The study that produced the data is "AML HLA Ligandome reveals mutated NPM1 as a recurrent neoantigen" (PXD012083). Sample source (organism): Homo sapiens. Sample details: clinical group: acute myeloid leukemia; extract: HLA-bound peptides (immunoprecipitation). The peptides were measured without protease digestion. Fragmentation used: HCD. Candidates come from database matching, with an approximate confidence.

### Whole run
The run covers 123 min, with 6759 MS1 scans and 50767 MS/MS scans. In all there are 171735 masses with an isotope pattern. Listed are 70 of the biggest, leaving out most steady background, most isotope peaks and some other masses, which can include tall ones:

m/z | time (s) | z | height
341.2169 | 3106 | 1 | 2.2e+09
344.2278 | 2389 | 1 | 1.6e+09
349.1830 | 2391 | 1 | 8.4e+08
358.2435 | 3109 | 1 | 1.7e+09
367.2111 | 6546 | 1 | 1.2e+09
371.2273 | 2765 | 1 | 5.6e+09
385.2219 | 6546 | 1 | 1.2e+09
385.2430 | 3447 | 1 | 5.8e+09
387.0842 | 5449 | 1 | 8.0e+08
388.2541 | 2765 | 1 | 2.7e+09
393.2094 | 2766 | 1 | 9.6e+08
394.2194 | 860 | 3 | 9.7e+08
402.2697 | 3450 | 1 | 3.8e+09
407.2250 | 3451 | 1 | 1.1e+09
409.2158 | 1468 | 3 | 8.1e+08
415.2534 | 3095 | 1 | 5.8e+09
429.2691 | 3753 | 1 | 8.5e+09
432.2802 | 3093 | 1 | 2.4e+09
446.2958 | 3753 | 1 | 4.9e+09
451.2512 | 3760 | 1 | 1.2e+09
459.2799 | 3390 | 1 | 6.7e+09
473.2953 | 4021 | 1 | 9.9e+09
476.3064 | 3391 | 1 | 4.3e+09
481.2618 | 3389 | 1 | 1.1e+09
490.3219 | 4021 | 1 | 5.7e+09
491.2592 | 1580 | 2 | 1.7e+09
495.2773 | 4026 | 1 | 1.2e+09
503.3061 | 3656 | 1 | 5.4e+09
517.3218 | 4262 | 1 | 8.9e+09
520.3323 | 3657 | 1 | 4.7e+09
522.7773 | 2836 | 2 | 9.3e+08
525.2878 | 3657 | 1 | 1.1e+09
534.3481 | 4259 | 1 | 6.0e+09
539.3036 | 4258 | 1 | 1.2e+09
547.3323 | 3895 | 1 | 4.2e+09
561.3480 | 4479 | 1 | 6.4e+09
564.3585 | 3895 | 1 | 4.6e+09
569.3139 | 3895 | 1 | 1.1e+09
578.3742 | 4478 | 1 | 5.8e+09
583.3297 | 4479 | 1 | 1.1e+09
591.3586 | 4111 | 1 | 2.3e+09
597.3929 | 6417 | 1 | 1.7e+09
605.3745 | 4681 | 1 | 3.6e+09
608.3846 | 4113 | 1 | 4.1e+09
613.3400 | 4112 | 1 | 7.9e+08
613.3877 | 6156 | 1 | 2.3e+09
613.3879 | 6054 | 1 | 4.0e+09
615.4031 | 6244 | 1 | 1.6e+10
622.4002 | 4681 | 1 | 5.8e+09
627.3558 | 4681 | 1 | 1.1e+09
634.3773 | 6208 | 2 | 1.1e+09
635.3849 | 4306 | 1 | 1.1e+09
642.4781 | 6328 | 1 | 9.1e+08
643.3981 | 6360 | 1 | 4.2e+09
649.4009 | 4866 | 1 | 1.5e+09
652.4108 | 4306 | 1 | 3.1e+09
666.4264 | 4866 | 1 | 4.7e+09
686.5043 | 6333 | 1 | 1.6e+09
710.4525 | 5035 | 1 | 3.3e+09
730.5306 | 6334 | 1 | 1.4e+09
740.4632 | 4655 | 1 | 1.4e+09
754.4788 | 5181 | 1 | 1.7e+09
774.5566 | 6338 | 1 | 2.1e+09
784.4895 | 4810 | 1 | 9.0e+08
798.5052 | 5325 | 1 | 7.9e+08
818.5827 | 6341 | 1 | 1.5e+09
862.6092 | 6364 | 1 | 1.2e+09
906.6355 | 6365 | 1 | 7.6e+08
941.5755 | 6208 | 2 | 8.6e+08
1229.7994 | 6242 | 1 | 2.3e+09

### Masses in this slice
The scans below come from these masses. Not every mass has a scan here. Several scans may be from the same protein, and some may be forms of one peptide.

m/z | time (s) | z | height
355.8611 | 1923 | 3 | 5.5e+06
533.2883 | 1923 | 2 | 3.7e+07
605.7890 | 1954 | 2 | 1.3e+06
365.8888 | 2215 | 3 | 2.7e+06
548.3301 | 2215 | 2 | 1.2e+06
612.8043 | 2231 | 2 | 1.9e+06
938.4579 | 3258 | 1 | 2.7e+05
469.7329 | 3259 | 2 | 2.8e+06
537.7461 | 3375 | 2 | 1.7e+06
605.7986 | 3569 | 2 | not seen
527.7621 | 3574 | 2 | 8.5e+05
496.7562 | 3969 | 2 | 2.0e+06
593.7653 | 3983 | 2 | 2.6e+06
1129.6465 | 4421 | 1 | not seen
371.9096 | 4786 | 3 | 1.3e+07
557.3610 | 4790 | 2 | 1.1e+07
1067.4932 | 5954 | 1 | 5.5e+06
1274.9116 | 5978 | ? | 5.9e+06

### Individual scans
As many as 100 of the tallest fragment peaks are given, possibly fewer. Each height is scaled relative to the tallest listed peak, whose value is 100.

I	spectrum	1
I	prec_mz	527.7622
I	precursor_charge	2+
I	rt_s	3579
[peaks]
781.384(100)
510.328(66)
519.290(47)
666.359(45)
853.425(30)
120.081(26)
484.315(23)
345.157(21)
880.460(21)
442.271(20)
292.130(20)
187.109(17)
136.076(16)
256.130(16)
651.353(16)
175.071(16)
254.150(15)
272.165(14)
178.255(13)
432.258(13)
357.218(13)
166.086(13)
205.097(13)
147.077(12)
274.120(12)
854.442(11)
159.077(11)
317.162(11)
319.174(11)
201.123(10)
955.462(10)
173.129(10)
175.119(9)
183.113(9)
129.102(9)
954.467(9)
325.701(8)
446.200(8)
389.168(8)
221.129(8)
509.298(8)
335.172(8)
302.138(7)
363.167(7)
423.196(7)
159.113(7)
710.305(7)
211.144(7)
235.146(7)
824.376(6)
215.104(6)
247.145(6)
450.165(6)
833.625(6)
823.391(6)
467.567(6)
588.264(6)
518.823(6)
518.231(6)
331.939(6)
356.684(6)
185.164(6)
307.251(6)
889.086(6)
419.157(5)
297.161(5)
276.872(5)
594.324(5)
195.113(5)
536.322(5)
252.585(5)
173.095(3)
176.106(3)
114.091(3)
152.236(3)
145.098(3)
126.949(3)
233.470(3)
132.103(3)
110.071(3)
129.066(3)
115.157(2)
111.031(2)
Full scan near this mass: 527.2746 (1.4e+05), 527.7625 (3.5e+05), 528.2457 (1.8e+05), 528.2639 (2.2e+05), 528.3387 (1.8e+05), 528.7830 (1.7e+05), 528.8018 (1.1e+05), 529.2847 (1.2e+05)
Peak annotations: 120.081: imm(F); 147.077: a2; 175.071: b2; 175.119: y1; 256.130: b3-H2O; 302.138: int SVD; 319.174: y3; 389.168: b4; 432.258: y4; 518.231: b5-H2O; 519.290: y5; 666.359: y6; 781.384: y7; 823.391: b8; 880.460: y8
Interpretation: SSVDFSLSGR [99%]
Source protein: Guanine nucleotide-binding protein subunit beta-5 (GNB5, O14775)

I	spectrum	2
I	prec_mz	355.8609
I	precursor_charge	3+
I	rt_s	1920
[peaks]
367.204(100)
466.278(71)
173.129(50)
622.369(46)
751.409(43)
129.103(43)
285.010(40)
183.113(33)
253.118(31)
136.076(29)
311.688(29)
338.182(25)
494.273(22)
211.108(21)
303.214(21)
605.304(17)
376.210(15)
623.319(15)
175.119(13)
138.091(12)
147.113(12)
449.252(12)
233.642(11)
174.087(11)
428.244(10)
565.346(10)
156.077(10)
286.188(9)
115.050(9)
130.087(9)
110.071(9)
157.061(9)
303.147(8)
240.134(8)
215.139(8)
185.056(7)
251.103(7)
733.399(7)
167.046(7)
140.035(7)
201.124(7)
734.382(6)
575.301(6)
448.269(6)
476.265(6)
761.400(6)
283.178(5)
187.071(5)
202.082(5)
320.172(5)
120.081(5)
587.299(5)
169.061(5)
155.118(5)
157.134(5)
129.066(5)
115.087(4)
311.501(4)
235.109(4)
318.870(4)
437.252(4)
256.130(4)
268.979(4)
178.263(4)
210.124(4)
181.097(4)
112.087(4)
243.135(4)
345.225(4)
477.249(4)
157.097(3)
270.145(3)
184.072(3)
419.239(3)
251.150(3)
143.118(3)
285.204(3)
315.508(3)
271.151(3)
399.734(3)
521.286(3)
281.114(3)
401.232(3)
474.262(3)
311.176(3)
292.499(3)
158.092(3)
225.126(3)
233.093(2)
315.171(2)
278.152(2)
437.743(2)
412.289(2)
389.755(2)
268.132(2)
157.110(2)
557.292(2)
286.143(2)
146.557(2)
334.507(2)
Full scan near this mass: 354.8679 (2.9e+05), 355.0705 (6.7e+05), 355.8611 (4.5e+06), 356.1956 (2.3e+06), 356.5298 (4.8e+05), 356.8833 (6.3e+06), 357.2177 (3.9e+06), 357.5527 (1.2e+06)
Peak annotations: 112.087: imm(R-NH3); 129.103: y1-H2O; 130.087: y1-NH3; 136.076: imm(Y); 147.113: y1; 157.097: int GV; 169.061: int EG-H2O; 173.129: int SI-CO; 174.087: a2; 183.113: int SI-H2O; 184.072: b2-H2O; 185.056: b2-NH3; 187.071: int EG; 201.124: int SI; 202.082: b2; 215.139: int IE-CO; 225.126: int IE-H2O; 233.642: y3^2; 243.135: int IE; 283.178: y4^2; 285.204: y2-H2O; 286.188: y2-NH3; 303.214: y2; 311.688: y5^2; 315.171: b3; 320.172: int YR; 367.204: y6-H2O^2; 376.210: y6^2; 419.239: int VYR; 448.269: y3-H2O; 449.252: y3-NH3; 466.278: y3; 476.265: y8^2; 565.346: y4; 622.369: y5; 733.399: y6-H2O; 734.382: y6-NH3; 751.409: y6
Interpretation: NSIEGVYRK [99%]
Source protein: Anaphase-promoting complex subunit 5 (ANAPC5, Q9UJX4)

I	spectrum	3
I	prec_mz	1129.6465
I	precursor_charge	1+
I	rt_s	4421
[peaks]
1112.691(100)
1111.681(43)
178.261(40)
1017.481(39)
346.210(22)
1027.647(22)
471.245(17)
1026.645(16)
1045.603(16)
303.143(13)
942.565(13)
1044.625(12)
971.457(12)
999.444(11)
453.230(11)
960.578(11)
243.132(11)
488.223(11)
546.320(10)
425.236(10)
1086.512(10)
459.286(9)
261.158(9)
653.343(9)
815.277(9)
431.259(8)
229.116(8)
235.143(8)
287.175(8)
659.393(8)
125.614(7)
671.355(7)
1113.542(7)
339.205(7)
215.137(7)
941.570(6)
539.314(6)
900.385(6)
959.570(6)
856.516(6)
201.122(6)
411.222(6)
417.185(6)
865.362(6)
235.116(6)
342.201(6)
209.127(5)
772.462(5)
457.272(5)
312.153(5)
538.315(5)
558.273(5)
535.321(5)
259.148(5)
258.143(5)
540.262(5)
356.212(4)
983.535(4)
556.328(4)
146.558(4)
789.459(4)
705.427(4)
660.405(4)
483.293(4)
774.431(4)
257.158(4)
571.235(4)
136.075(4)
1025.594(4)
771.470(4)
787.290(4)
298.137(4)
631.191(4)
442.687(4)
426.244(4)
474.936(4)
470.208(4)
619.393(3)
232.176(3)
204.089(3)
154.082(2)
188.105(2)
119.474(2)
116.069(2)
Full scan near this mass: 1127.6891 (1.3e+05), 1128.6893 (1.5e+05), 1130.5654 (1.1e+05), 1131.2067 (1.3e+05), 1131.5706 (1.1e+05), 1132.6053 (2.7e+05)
Peak annotations: 215.137: a2; 243.132: b2; 257.158: y2-H2O; 346.210: y3; 356.212: b3; 459.286: y4; 471.245: b4; 546.320: y5; 653.343: b6-H2O; 659.393: y6; 671.355: b6; 774.431: y7; 983.535: b9
Interpretation: ELIDISIAQK [90%]
Source protein: Anaphase-promoting complex subunit 5 (ANAPC5, Q9UJX4)

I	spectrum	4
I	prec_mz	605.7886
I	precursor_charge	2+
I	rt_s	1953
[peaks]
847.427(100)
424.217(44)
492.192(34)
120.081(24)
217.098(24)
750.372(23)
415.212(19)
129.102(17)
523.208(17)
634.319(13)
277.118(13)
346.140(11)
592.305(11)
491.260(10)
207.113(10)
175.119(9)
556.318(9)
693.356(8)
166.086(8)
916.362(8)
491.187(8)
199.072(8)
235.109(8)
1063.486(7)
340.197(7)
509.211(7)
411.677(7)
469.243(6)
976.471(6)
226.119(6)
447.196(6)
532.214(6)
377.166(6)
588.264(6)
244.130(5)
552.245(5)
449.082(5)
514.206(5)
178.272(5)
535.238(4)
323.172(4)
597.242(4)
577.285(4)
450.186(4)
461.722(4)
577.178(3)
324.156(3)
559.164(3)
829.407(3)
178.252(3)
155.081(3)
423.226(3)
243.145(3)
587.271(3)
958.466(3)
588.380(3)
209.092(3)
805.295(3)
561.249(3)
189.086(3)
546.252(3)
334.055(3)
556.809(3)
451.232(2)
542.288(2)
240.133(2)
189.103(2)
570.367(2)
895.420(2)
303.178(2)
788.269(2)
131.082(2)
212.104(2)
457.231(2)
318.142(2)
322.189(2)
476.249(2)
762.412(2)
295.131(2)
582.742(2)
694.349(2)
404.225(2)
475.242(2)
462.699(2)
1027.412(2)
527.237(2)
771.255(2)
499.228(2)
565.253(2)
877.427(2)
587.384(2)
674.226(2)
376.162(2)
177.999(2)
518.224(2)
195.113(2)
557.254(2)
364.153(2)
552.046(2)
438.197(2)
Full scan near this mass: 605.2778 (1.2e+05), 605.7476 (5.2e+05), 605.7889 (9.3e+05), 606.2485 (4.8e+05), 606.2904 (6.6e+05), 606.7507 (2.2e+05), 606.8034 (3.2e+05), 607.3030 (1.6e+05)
Peak annotations: 120.081: imm(F); 155.081: int PG; 175.119: y1; 189.086: int TS; 207.113: a2; 217.098: b2-H2O; 235.109: b2; 303.178: y2; 346.140: b3-H2O; 364.153: b3; 404.225: y3; 415.212: y8-H2O^2; 424.217: y8^2; 491.260: y4; 518.224: b5; 592.305: y5; 693.356: y6; 750.372: y7; 847.427: y8; 958.466: y9-H2O; 976.471: y9
Interpretation: FSEPGTTSTQR [99%]
Source protein: Serine/arginine repetitive matrix protein 2 (SRRM2, Q9UQ35)

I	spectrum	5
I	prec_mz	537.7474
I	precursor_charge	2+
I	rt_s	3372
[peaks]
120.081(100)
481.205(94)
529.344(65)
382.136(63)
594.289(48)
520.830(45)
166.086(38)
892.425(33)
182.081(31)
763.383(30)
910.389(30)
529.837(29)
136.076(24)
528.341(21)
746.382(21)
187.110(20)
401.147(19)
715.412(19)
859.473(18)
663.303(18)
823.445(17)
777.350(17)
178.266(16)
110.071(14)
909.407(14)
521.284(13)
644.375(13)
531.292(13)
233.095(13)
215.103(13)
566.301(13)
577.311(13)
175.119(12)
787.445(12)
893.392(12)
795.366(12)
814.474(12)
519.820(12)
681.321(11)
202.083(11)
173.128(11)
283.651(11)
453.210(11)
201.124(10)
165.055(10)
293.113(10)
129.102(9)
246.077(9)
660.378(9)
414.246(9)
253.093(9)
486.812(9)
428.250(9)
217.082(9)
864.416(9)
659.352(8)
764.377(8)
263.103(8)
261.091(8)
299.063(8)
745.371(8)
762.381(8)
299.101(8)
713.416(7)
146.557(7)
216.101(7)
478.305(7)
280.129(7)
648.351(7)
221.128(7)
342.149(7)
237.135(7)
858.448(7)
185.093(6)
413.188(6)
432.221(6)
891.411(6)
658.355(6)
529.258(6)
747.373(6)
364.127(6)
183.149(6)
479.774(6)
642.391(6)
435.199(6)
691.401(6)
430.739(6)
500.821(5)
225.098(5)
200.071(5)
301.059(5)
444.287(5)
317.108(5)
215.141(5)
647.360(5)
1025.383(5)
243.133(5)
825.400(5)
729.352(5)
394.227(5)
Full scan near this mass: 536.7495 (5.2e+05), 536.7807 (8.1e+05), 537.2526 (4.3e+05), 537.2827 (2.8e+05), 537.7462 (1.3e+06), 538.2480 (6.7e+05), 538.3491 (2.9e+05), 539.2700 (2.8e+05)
Peak annotations: 110.071: imm(H); 120.081: imm(F); 166.086: y1; 217.082: a2; 263.103: y2-NH3; 280.129: y2; 364.127: b3-H2O; 382.136: b3; 453.210: a4; 481.205: b4; 594.289: b5; 681.321: b6; 777.350: b7-H2O; 795.366: b7; 909.407: b8
Interpretation: DEHVISNNF [99%]
Source protein: Rap1 GTPase-activating protein 1 (RAP1GAP, P47736)

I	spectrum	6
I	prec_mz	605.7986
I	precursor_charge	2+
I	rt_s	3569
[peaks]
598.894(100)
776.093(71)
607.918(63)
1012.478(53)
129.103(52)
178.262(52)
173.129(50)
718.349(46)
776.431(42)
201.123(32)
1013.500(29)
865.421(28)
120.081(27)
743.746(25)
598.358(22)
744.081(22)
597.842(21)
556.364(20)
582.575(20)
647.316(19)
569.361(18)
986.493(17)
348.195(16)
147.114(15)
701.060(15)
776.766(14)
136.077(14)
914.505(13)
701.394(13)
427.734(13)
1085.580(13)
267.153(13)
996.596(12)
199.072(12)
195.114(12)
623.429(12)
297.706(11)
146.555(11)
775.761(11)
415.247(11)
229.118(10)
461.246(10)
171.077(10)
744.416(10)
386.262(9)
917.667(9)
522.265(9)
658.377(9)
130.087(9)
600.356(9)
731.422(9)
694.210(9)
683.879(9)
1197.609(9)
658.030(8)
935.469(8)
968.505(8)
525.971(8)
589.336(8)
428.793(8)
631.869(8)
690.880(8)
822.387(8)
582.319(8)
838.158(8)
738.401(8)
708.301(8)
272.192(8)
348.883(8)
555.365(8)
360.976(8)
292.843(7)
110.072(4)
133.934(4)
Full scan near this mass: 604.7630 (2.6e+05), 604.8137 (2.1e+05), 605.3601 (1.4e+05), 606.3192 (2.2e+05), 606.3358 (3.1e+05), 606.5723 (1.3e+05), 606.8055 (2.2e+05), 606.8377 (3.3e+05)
Peak annotations: -
Interpretation: no confident match

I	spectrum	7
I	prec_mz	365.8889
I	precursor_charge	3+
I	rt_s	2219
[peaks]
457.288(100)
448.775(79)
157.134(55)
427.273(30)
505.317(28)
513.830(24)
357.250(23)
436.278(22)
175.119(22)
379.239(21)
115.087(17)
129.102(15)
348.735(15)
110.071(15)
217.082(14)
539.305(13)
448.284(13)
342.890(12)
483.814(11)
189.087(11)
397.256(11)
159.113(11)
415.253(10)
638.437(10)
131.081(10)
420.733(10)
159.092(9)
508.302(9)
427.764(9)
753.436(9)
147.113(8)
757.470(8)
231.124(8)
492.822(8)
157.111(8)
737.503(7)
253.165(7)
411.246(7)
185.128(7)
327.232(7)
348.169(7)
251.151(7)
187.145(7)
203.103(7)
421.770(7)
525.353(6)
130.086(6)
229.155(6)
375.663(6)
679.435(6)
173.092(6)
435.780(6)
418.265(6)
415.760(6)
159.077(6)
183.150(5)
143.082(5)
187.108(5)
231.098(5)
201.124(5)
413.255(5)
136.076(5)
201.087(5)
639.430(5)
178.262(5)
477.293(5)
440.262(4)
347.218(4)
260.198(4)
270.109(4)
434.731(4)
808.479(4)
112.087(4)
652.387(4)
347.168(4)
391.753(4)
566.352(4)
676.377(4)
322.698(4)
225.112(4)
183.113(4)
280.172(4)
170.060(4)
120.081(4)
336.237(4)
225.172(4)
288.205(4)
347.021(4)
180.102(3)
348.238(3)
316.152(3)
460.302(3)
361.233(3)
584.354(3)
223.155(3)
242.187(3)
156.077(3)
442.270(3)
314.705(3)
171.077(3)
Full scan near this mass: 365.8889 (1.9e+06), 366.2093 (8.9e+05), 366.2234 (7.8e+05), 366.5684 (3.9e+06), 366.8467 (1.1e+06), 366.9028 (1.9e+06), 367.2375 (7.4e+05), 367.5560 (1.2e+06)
Peak annotations: 110.071: imm(H); 115.087: a2; 129.102: y1-H2O; 130.086: y1-NH3; 143.082: b2; 147.113: y1; 242.187: y2-H2O; 260.198: y2; 397.256: y3; 477.293: y8^2; 525.353: y4; 638.437: y5; 737.503: y6
Interpretation: AASEVLKHLK [90%]
Source protein: Anaphase-promoting complex subunit 5 (ANAPC5, Q9UJX4)

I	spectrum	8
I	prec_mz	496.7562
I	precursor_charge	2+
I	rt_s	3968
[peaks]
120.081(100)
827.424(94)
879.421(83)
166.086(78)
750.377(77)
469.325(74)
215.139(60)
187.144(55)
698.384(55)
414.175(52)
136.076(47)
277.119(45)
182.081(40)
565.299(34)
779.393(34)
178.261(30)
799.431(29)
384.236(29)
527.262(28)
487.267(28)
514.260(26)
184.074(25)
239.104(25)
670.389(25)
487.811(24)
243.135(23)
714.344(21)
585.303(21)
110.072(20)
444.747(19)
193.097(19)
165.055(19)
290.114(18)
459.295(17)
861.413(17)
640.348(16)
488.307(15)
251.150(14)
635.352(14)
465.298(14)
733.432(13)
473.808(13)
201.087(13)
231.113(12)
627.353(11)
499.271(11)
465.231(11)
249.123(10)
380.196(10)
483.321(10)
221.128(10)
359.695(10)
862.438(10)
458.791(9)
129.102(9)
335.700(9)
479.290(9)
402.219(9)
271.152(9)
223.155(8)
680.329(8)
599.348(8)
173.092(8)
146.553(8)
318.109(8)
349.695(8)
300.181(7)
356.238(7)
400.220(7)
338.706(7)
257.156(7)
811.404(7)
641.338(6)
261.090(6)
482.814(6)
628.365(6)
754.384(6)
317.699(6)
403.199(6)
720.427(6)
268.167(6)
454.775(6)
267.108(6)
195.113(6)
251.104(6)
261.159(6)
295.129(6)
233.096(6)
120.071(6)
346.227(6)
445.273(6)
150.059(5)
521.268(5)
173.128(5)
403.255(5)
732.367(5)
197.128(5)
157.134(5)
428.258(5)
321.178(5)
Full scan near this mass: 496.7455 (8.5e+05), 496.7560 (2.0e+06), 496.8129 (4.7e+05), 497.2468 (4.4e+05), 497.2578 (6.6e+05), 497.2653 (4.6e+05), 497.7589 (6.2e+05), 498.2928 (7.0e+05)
Peak annotations: 120.081: imm(F); 166.086: y1; 215.139: a2; 243.135: b2; 249.123: b4-NH3^2; 277.119: y2-H2O; 295.129: y2; 349.695: b6^2; 514.260: b4; 599.348: a5; 627.353: b5; 635.352: y5; 670.389: a6; 698.384: b6; 732.367: y6-H2O; 750.377: y6; 799.431: a7; 827.424: b7; 861.413: y7-H2O; 879.421: y7
Interpretation: LEDRIAEF [90%]; else LEDRLAEF [5%]
Source protein: Myosin-9 (MYH9, P35579) (or a close relative)

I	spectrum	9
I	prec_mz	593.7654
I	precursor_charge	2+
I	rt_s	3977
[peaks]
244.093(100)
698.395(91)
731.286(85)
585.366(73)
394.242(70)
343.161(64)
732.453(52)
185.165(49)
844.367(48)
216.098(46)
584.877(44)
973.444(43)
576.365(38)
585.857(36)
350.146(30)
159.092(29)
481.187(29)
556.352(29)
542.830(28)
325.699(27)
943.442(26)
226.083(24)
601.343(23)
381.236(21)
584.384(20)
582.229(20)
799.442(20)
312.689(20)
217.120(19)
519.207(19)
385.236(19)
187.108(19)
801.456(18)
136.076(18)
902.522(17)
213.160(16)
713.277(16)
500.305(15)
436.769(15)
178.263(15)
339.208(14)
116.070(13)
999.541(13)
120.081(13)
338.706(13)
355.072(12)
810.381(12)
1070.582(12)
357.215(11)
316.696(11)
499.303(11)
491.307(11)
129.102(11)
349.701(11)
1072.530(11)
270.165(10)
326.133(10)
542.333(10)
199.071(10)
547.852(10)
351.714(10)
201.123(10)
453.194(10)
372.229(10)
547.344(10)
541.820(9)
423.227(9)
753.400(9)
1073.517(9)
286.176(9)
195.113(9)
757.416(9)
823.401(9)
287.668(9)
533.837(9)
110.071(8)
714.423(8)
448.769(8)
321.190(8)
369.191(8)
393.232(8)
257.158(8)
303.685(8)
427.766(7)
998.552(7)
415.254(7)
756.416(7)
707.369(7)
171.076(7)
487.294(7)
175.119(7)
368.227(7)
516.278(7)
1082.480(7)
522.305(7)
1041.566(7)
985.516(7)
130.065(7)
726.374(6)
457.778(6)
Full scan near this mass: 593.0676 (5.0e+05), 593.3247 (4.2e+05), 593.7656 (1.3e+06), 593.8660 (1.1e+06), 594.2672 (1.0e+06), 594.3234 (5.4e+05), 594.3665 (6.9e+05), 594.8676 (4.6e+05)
Peak annotations: 110.071: imm(H); 216.098: a2; 226.083: b2-H2O; 244.093: b2; 326.133: b3-NH3; 343.161: b3; 350.146: int PDH; 481.187: int PDHM; 519.207: y4; 713.277: y6-H2O; 731.286: y6; 844.367: y7; 943.442: y8
Interpretation: NEVLPDHMTM [90%]
Source protein: Polycomb group RING finger protein 1 (PCGF1, Q9BSM1)
Apparently also in the isolation window: LSWTPIAQNR, charge 2, m/z 593.32; its peaks: 175.119: y1; 201.123: b2; 601.343: y5; 698.395: y6; 799.442: y7; 985.516: y8

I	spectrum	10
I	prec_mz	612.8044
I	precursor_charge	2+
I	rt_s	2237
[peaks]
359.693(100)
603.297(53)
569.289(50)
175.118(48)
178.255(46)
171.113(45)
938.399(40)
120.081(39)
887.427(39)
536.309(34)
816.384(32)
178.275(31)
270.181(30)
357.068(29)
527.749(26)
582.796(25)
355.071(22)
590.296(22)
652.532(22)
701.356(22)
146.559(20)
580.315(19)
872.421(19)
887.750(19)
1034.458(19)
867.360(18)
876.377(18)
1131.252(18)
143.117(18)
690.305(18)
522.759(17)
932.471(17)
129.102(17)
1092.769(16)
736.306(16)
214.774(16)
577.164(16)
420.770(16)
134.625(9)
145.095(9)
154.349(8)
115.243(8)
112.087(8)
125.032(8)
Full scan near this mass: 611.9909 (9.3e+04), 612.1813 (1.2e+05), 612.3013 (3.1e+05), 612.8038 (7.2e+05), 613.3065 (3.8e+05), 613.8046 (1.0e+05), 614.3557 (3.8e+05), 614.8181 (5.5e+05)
Peak annotations: -
Interpretation: no confident match

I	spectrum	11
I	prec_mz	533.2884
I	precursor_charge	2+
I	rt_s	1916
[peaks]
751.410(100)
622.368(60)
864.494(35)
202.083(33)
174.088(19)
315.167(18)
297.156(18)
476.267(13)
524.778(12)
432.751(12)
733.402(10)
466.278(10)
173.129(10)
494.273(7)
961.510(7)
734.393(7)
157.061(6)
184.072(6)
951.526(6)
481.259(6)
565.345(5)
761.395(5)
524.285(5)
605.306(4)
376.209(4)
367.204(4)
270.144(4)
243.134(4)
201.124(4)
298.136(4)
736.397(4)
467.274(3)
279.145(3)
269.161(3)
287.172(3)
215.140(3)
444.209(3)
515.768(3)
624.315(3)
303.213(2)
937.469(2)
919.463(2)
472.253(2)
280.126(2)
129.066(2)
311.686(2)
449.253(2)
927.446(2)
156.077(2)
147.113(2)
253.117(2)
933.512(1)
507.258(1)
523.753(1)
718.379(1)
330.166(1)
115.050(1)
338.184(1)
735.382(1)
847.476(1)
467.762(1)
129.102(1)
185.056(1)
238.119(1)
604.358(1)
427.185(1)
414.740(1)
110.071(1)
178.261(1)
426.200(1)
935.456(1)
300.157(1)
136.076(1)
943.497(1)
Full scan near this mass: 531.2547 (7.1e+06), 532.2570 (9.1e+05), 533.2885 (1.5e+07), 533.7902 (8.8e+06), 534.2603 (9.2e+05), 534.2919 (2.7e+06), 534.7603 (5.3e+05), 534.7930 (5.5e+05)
Same neutral mass as scan 2, at another charge and at about the same time. Recurring here: that scan's y2, y3, y4, y5, y5^2, y6, y6^2 and y8^2.
Peak annotations: 129.102: y1-H2O; 136.076: imm(Y); 147.113: y1; 173.129: int SI-CO; 174.088: a2; 184.072: b2-H2O; 185.056: b2-NH3; 201.124: int SI; 202.083: b2; 215.140: int IE-CO; 243.134: int IE; 287.172: a3; 297.156: b3-H2O; 300.157: int IEG; 303.213: y2; 311.686: y5^2; 315.167: b3; 330.166: int SIE; 367.204: y6-H2O^2; 376.209: y6^2; 426.200: b4-H2O; 427.185: b4-NH3; 432.751: y7^2; 444.209: b4; 449.253: y3-NH3; 466.278: y3; 476.267: y8^2; 524.285: precursor-H2O^2; 524.778: precursor-NH3^2; 565.345: y4; 622.368: y5; 733.402: y6-H2O; 751.410: y6; 847.476: y7-NH3; 864.494: y7; 919.463: b8; 933.512: y8-H2O; 951.526: y8
Interpretation: NSIEGVYRK [99%]
Source protein: Anaphase-promoting complex subunit 5 (ANAPC5, Q9UJX4)

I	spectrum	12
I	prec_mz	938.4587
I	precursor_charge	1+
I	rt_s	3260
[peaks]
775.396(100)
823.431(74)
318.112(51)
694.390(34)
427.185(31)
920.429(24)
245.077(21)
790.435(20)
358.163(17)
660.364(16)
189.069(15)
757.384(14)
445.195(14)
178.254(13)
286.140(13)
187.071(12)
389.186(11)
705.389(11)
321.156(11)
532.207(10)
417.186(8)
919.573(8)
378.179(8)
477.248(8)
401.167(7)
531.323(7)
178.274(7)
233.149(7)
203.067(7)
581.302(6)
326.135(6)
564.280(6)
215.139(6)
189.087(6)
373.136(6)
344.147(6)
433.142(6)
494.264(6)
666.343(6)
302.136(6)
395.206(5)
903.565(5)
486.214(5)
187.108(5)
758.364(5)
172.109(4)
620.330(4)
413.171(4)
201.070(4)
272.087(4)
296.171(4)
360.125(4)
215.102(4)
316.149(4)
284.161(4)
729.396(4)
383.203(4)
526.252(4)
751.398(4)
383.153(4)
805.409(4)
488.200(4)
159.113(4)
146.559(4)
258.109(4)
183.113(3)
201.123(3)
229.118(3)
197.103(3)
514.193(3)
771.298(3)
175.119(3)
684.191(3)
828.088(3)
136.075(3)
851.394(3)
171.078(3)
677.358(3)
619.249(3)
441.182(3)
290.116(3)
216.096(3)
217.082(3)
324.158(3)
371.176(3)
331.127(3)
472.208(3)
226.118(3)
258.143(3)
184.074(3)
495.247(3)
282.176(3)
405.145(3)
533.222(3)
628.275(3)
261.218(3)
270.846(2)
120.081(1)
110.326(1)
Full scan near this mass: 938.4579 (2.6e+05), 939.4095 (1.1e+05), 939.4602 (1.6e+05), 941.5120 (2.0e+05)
Peak annotations: 136.075: imm(Y); 217.082: a2; 245.077: b2; 358.163: b3; 395.206: y3; 427.185: b4-H2O; 445.195: b4; 477.248: y4-NH3; 494.264: y4; 526.252: b5-H2O; 564.280: y5-NH3; 581.302: y5; 677.358: y6-NH3; 694.390: y6; 757.384: b7; 805.409: y7-H2O; 823.431: y7; 920.429: precursor-H2O
Interpretation: DELSVGRY [99%]
Source protein: Homeobox protein Hox-A9 (HOXA9, P31269)

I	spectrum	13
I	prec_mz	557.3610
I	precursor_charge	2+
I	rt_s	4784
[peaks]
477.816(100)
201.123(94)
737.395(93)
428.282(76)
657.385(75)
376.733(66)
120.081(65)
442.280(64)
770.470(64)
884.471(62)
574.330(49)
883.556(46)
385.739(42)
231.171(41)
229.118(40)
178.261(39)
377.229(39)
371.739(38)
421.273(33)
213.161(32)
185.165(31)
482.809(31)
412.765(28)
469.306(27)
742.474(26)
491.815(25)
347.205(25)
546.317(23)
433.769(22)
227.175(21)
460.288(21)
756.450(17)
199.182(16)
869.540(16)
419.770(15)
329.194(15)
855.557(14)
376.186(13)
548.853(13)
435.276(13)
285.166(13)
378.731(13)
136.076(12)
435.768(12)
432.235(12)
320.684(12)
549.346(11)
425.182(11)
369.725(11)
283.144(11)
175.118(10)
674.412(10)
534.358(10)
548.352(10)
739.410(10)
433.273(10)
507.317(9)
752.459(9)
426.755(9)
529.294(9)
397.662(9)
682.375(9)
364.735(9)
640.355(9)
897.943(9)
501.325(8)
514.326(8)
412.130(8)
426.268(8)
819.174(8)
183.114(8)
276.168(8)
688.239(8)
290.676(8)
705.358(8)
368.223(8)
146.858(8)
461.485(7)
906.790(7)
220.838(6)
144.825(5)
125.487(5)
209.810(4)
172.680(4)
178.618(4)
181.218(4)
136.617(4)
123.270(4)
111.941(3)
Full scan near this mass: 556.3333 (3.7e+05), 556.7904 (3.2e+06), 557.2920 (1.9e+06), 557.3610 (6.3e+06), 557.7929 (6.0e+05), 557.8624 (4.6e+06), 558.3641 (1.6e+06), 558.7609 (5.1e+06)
Peak annotations: 120.081: imm(F); 213.161: y2-H2O; 231.171: y2; 285.166: b2; 320.684: b5-NH3^2; 329.194: b5^2; 376.733: b6-H2O^2; 377.229: b6-NH3^2; 385.739: b6^2; 432.235: b3; 433.273: b7-H2O^2; 433.769: b7-NH3^2; 442.280: b7^2; 482.809: b8-H2O^2; 491.815: b8^2; 529.294: b4; 548.352: precursor-H2O^2; 548.853: precursor-NH3^2; 640.355: b5-NH3; 657.385: b5; 742.474: a6; 752.459: b6-H2O; 770.470: b6; 855.557: a7; 883.556: b7
Interpretation: QRFPKILVL [99%]
Source protein: Ubiquitin carboxyl-terminal hydrolase 2 (USP2, O75604)

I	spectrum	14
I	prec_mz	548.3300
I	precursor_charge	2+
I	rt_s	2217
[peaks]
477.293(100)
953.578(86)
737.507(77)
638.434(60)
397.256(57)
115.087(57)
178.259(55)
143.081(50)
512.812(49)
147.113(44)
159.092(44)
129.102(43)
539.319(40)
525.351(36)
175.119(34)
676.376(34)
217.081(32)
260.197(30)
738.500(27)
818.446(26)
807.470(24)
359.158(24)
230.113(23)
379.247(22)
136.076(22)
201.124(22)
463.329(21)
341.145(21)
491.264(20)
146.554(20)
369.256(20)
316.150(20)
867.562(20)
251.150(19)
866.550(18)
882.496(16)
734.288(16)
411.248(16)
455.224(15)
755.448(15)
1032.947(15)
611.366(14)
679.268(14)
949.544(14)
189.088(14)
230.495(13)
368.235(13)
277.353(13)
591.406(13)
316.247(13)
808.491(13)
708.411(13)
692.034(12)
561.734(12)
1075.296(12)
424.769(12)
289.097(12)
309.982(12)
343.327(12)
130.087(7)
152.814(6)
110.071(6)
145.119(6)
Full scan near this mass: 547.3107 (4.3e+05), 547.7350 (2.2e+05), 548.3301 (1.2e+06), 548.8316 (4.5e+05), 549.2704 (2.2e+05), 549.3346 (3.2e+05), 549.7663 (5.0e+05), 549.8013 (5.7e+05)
Same neutral mass as scan 7, in a different charge state and at about the same time. Recurring here: that scan's b2, y1, y2, y3, y4, y5, y6 and y8^2.
Peak annotations: 110.071: imm(H); 115.087: a2; 129.102: y1-H2O; 130.087: y1-NH3; 143.081: b2; 147.113: y1; 189.088: int SE-CO; 217.081: int SE; 230.113: b3; 251.150: int HL; 260.197: y2; 316.150: int SEV; 341.145: b4-H2O; 359.158: b4; 369.256: y6^2; 379.247: y3-H2O; 397.256: y3; 424.769: y7-H2O^2; 477.293: y8^2; 512.812: y9^2; 525.351: y4; 638.434: y5; 737.507: y6; 818.446: b8-H2O; 866.550: y7; 949.544: b9; 953.578: y8
Interpretation: AASEVLKHLK [99%]
Source protein: Anaphase-promoting complex subunit 5 (ANAPC5, Q9UJX4)

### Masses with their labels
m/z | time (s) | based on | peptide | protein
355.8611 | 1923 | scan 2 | NSIEGVYRK | ANAPC5
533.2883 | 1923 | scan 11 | NSIEGVYRK | ANAPC5
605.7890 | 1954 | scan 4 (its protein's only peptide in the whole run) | FSEPGTTSTQR | SRRM2 (rests on one peptide)
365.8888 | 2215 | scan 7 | AASEVLKHLK | ANAPC5
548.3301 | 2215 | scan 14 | AASEVLKHLK | ANAPC5
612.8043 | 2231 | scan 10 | not assigned | -
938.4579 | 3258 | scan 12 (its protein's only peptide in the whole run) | DELSVGRY | HOXA9 (rests on one peptide)
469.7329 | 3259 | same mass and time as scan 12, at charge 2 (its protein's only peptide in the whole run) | DELSVGRY | HOXA9 (rests on one peptide)
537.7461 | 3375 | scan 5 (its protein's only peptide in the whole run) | DEHVISNNF | RAP1GAP (rests on one peptide)
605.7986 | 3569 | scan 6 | not assigned | -
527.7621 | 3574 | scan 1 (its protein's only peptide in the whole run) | SSVDFSLSGR | GNB5 (rests on one peptide)
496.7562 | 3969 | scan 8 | LEDRIAEF | MYH9 (or a close relative)
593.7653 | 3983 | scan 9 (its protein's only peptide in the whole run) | NEVLPDHMTM | PCGF1 (rests on one peptide)
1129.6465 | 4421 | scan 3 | ELIDISIAQK | ANAPC5
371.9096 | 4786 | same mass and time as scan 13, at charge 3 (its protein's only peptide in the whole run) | QRFPKILVL | USP2 (rests on one peptide)
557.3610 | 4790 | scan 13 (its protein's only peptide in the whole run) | QRFPKILVL | USP2 (rests on one peptide)
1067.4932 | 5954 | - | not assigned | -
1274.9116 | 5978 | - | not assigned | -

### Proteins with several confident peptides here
- Scans 2, 3, 7, 11 and 14: 3 peptides of Anaphase-promoting complex subunit 5 (ANAPC5, Q9UJX4). These scans cover residues 416-425, 485-494 and 539-547 of its 755 residues.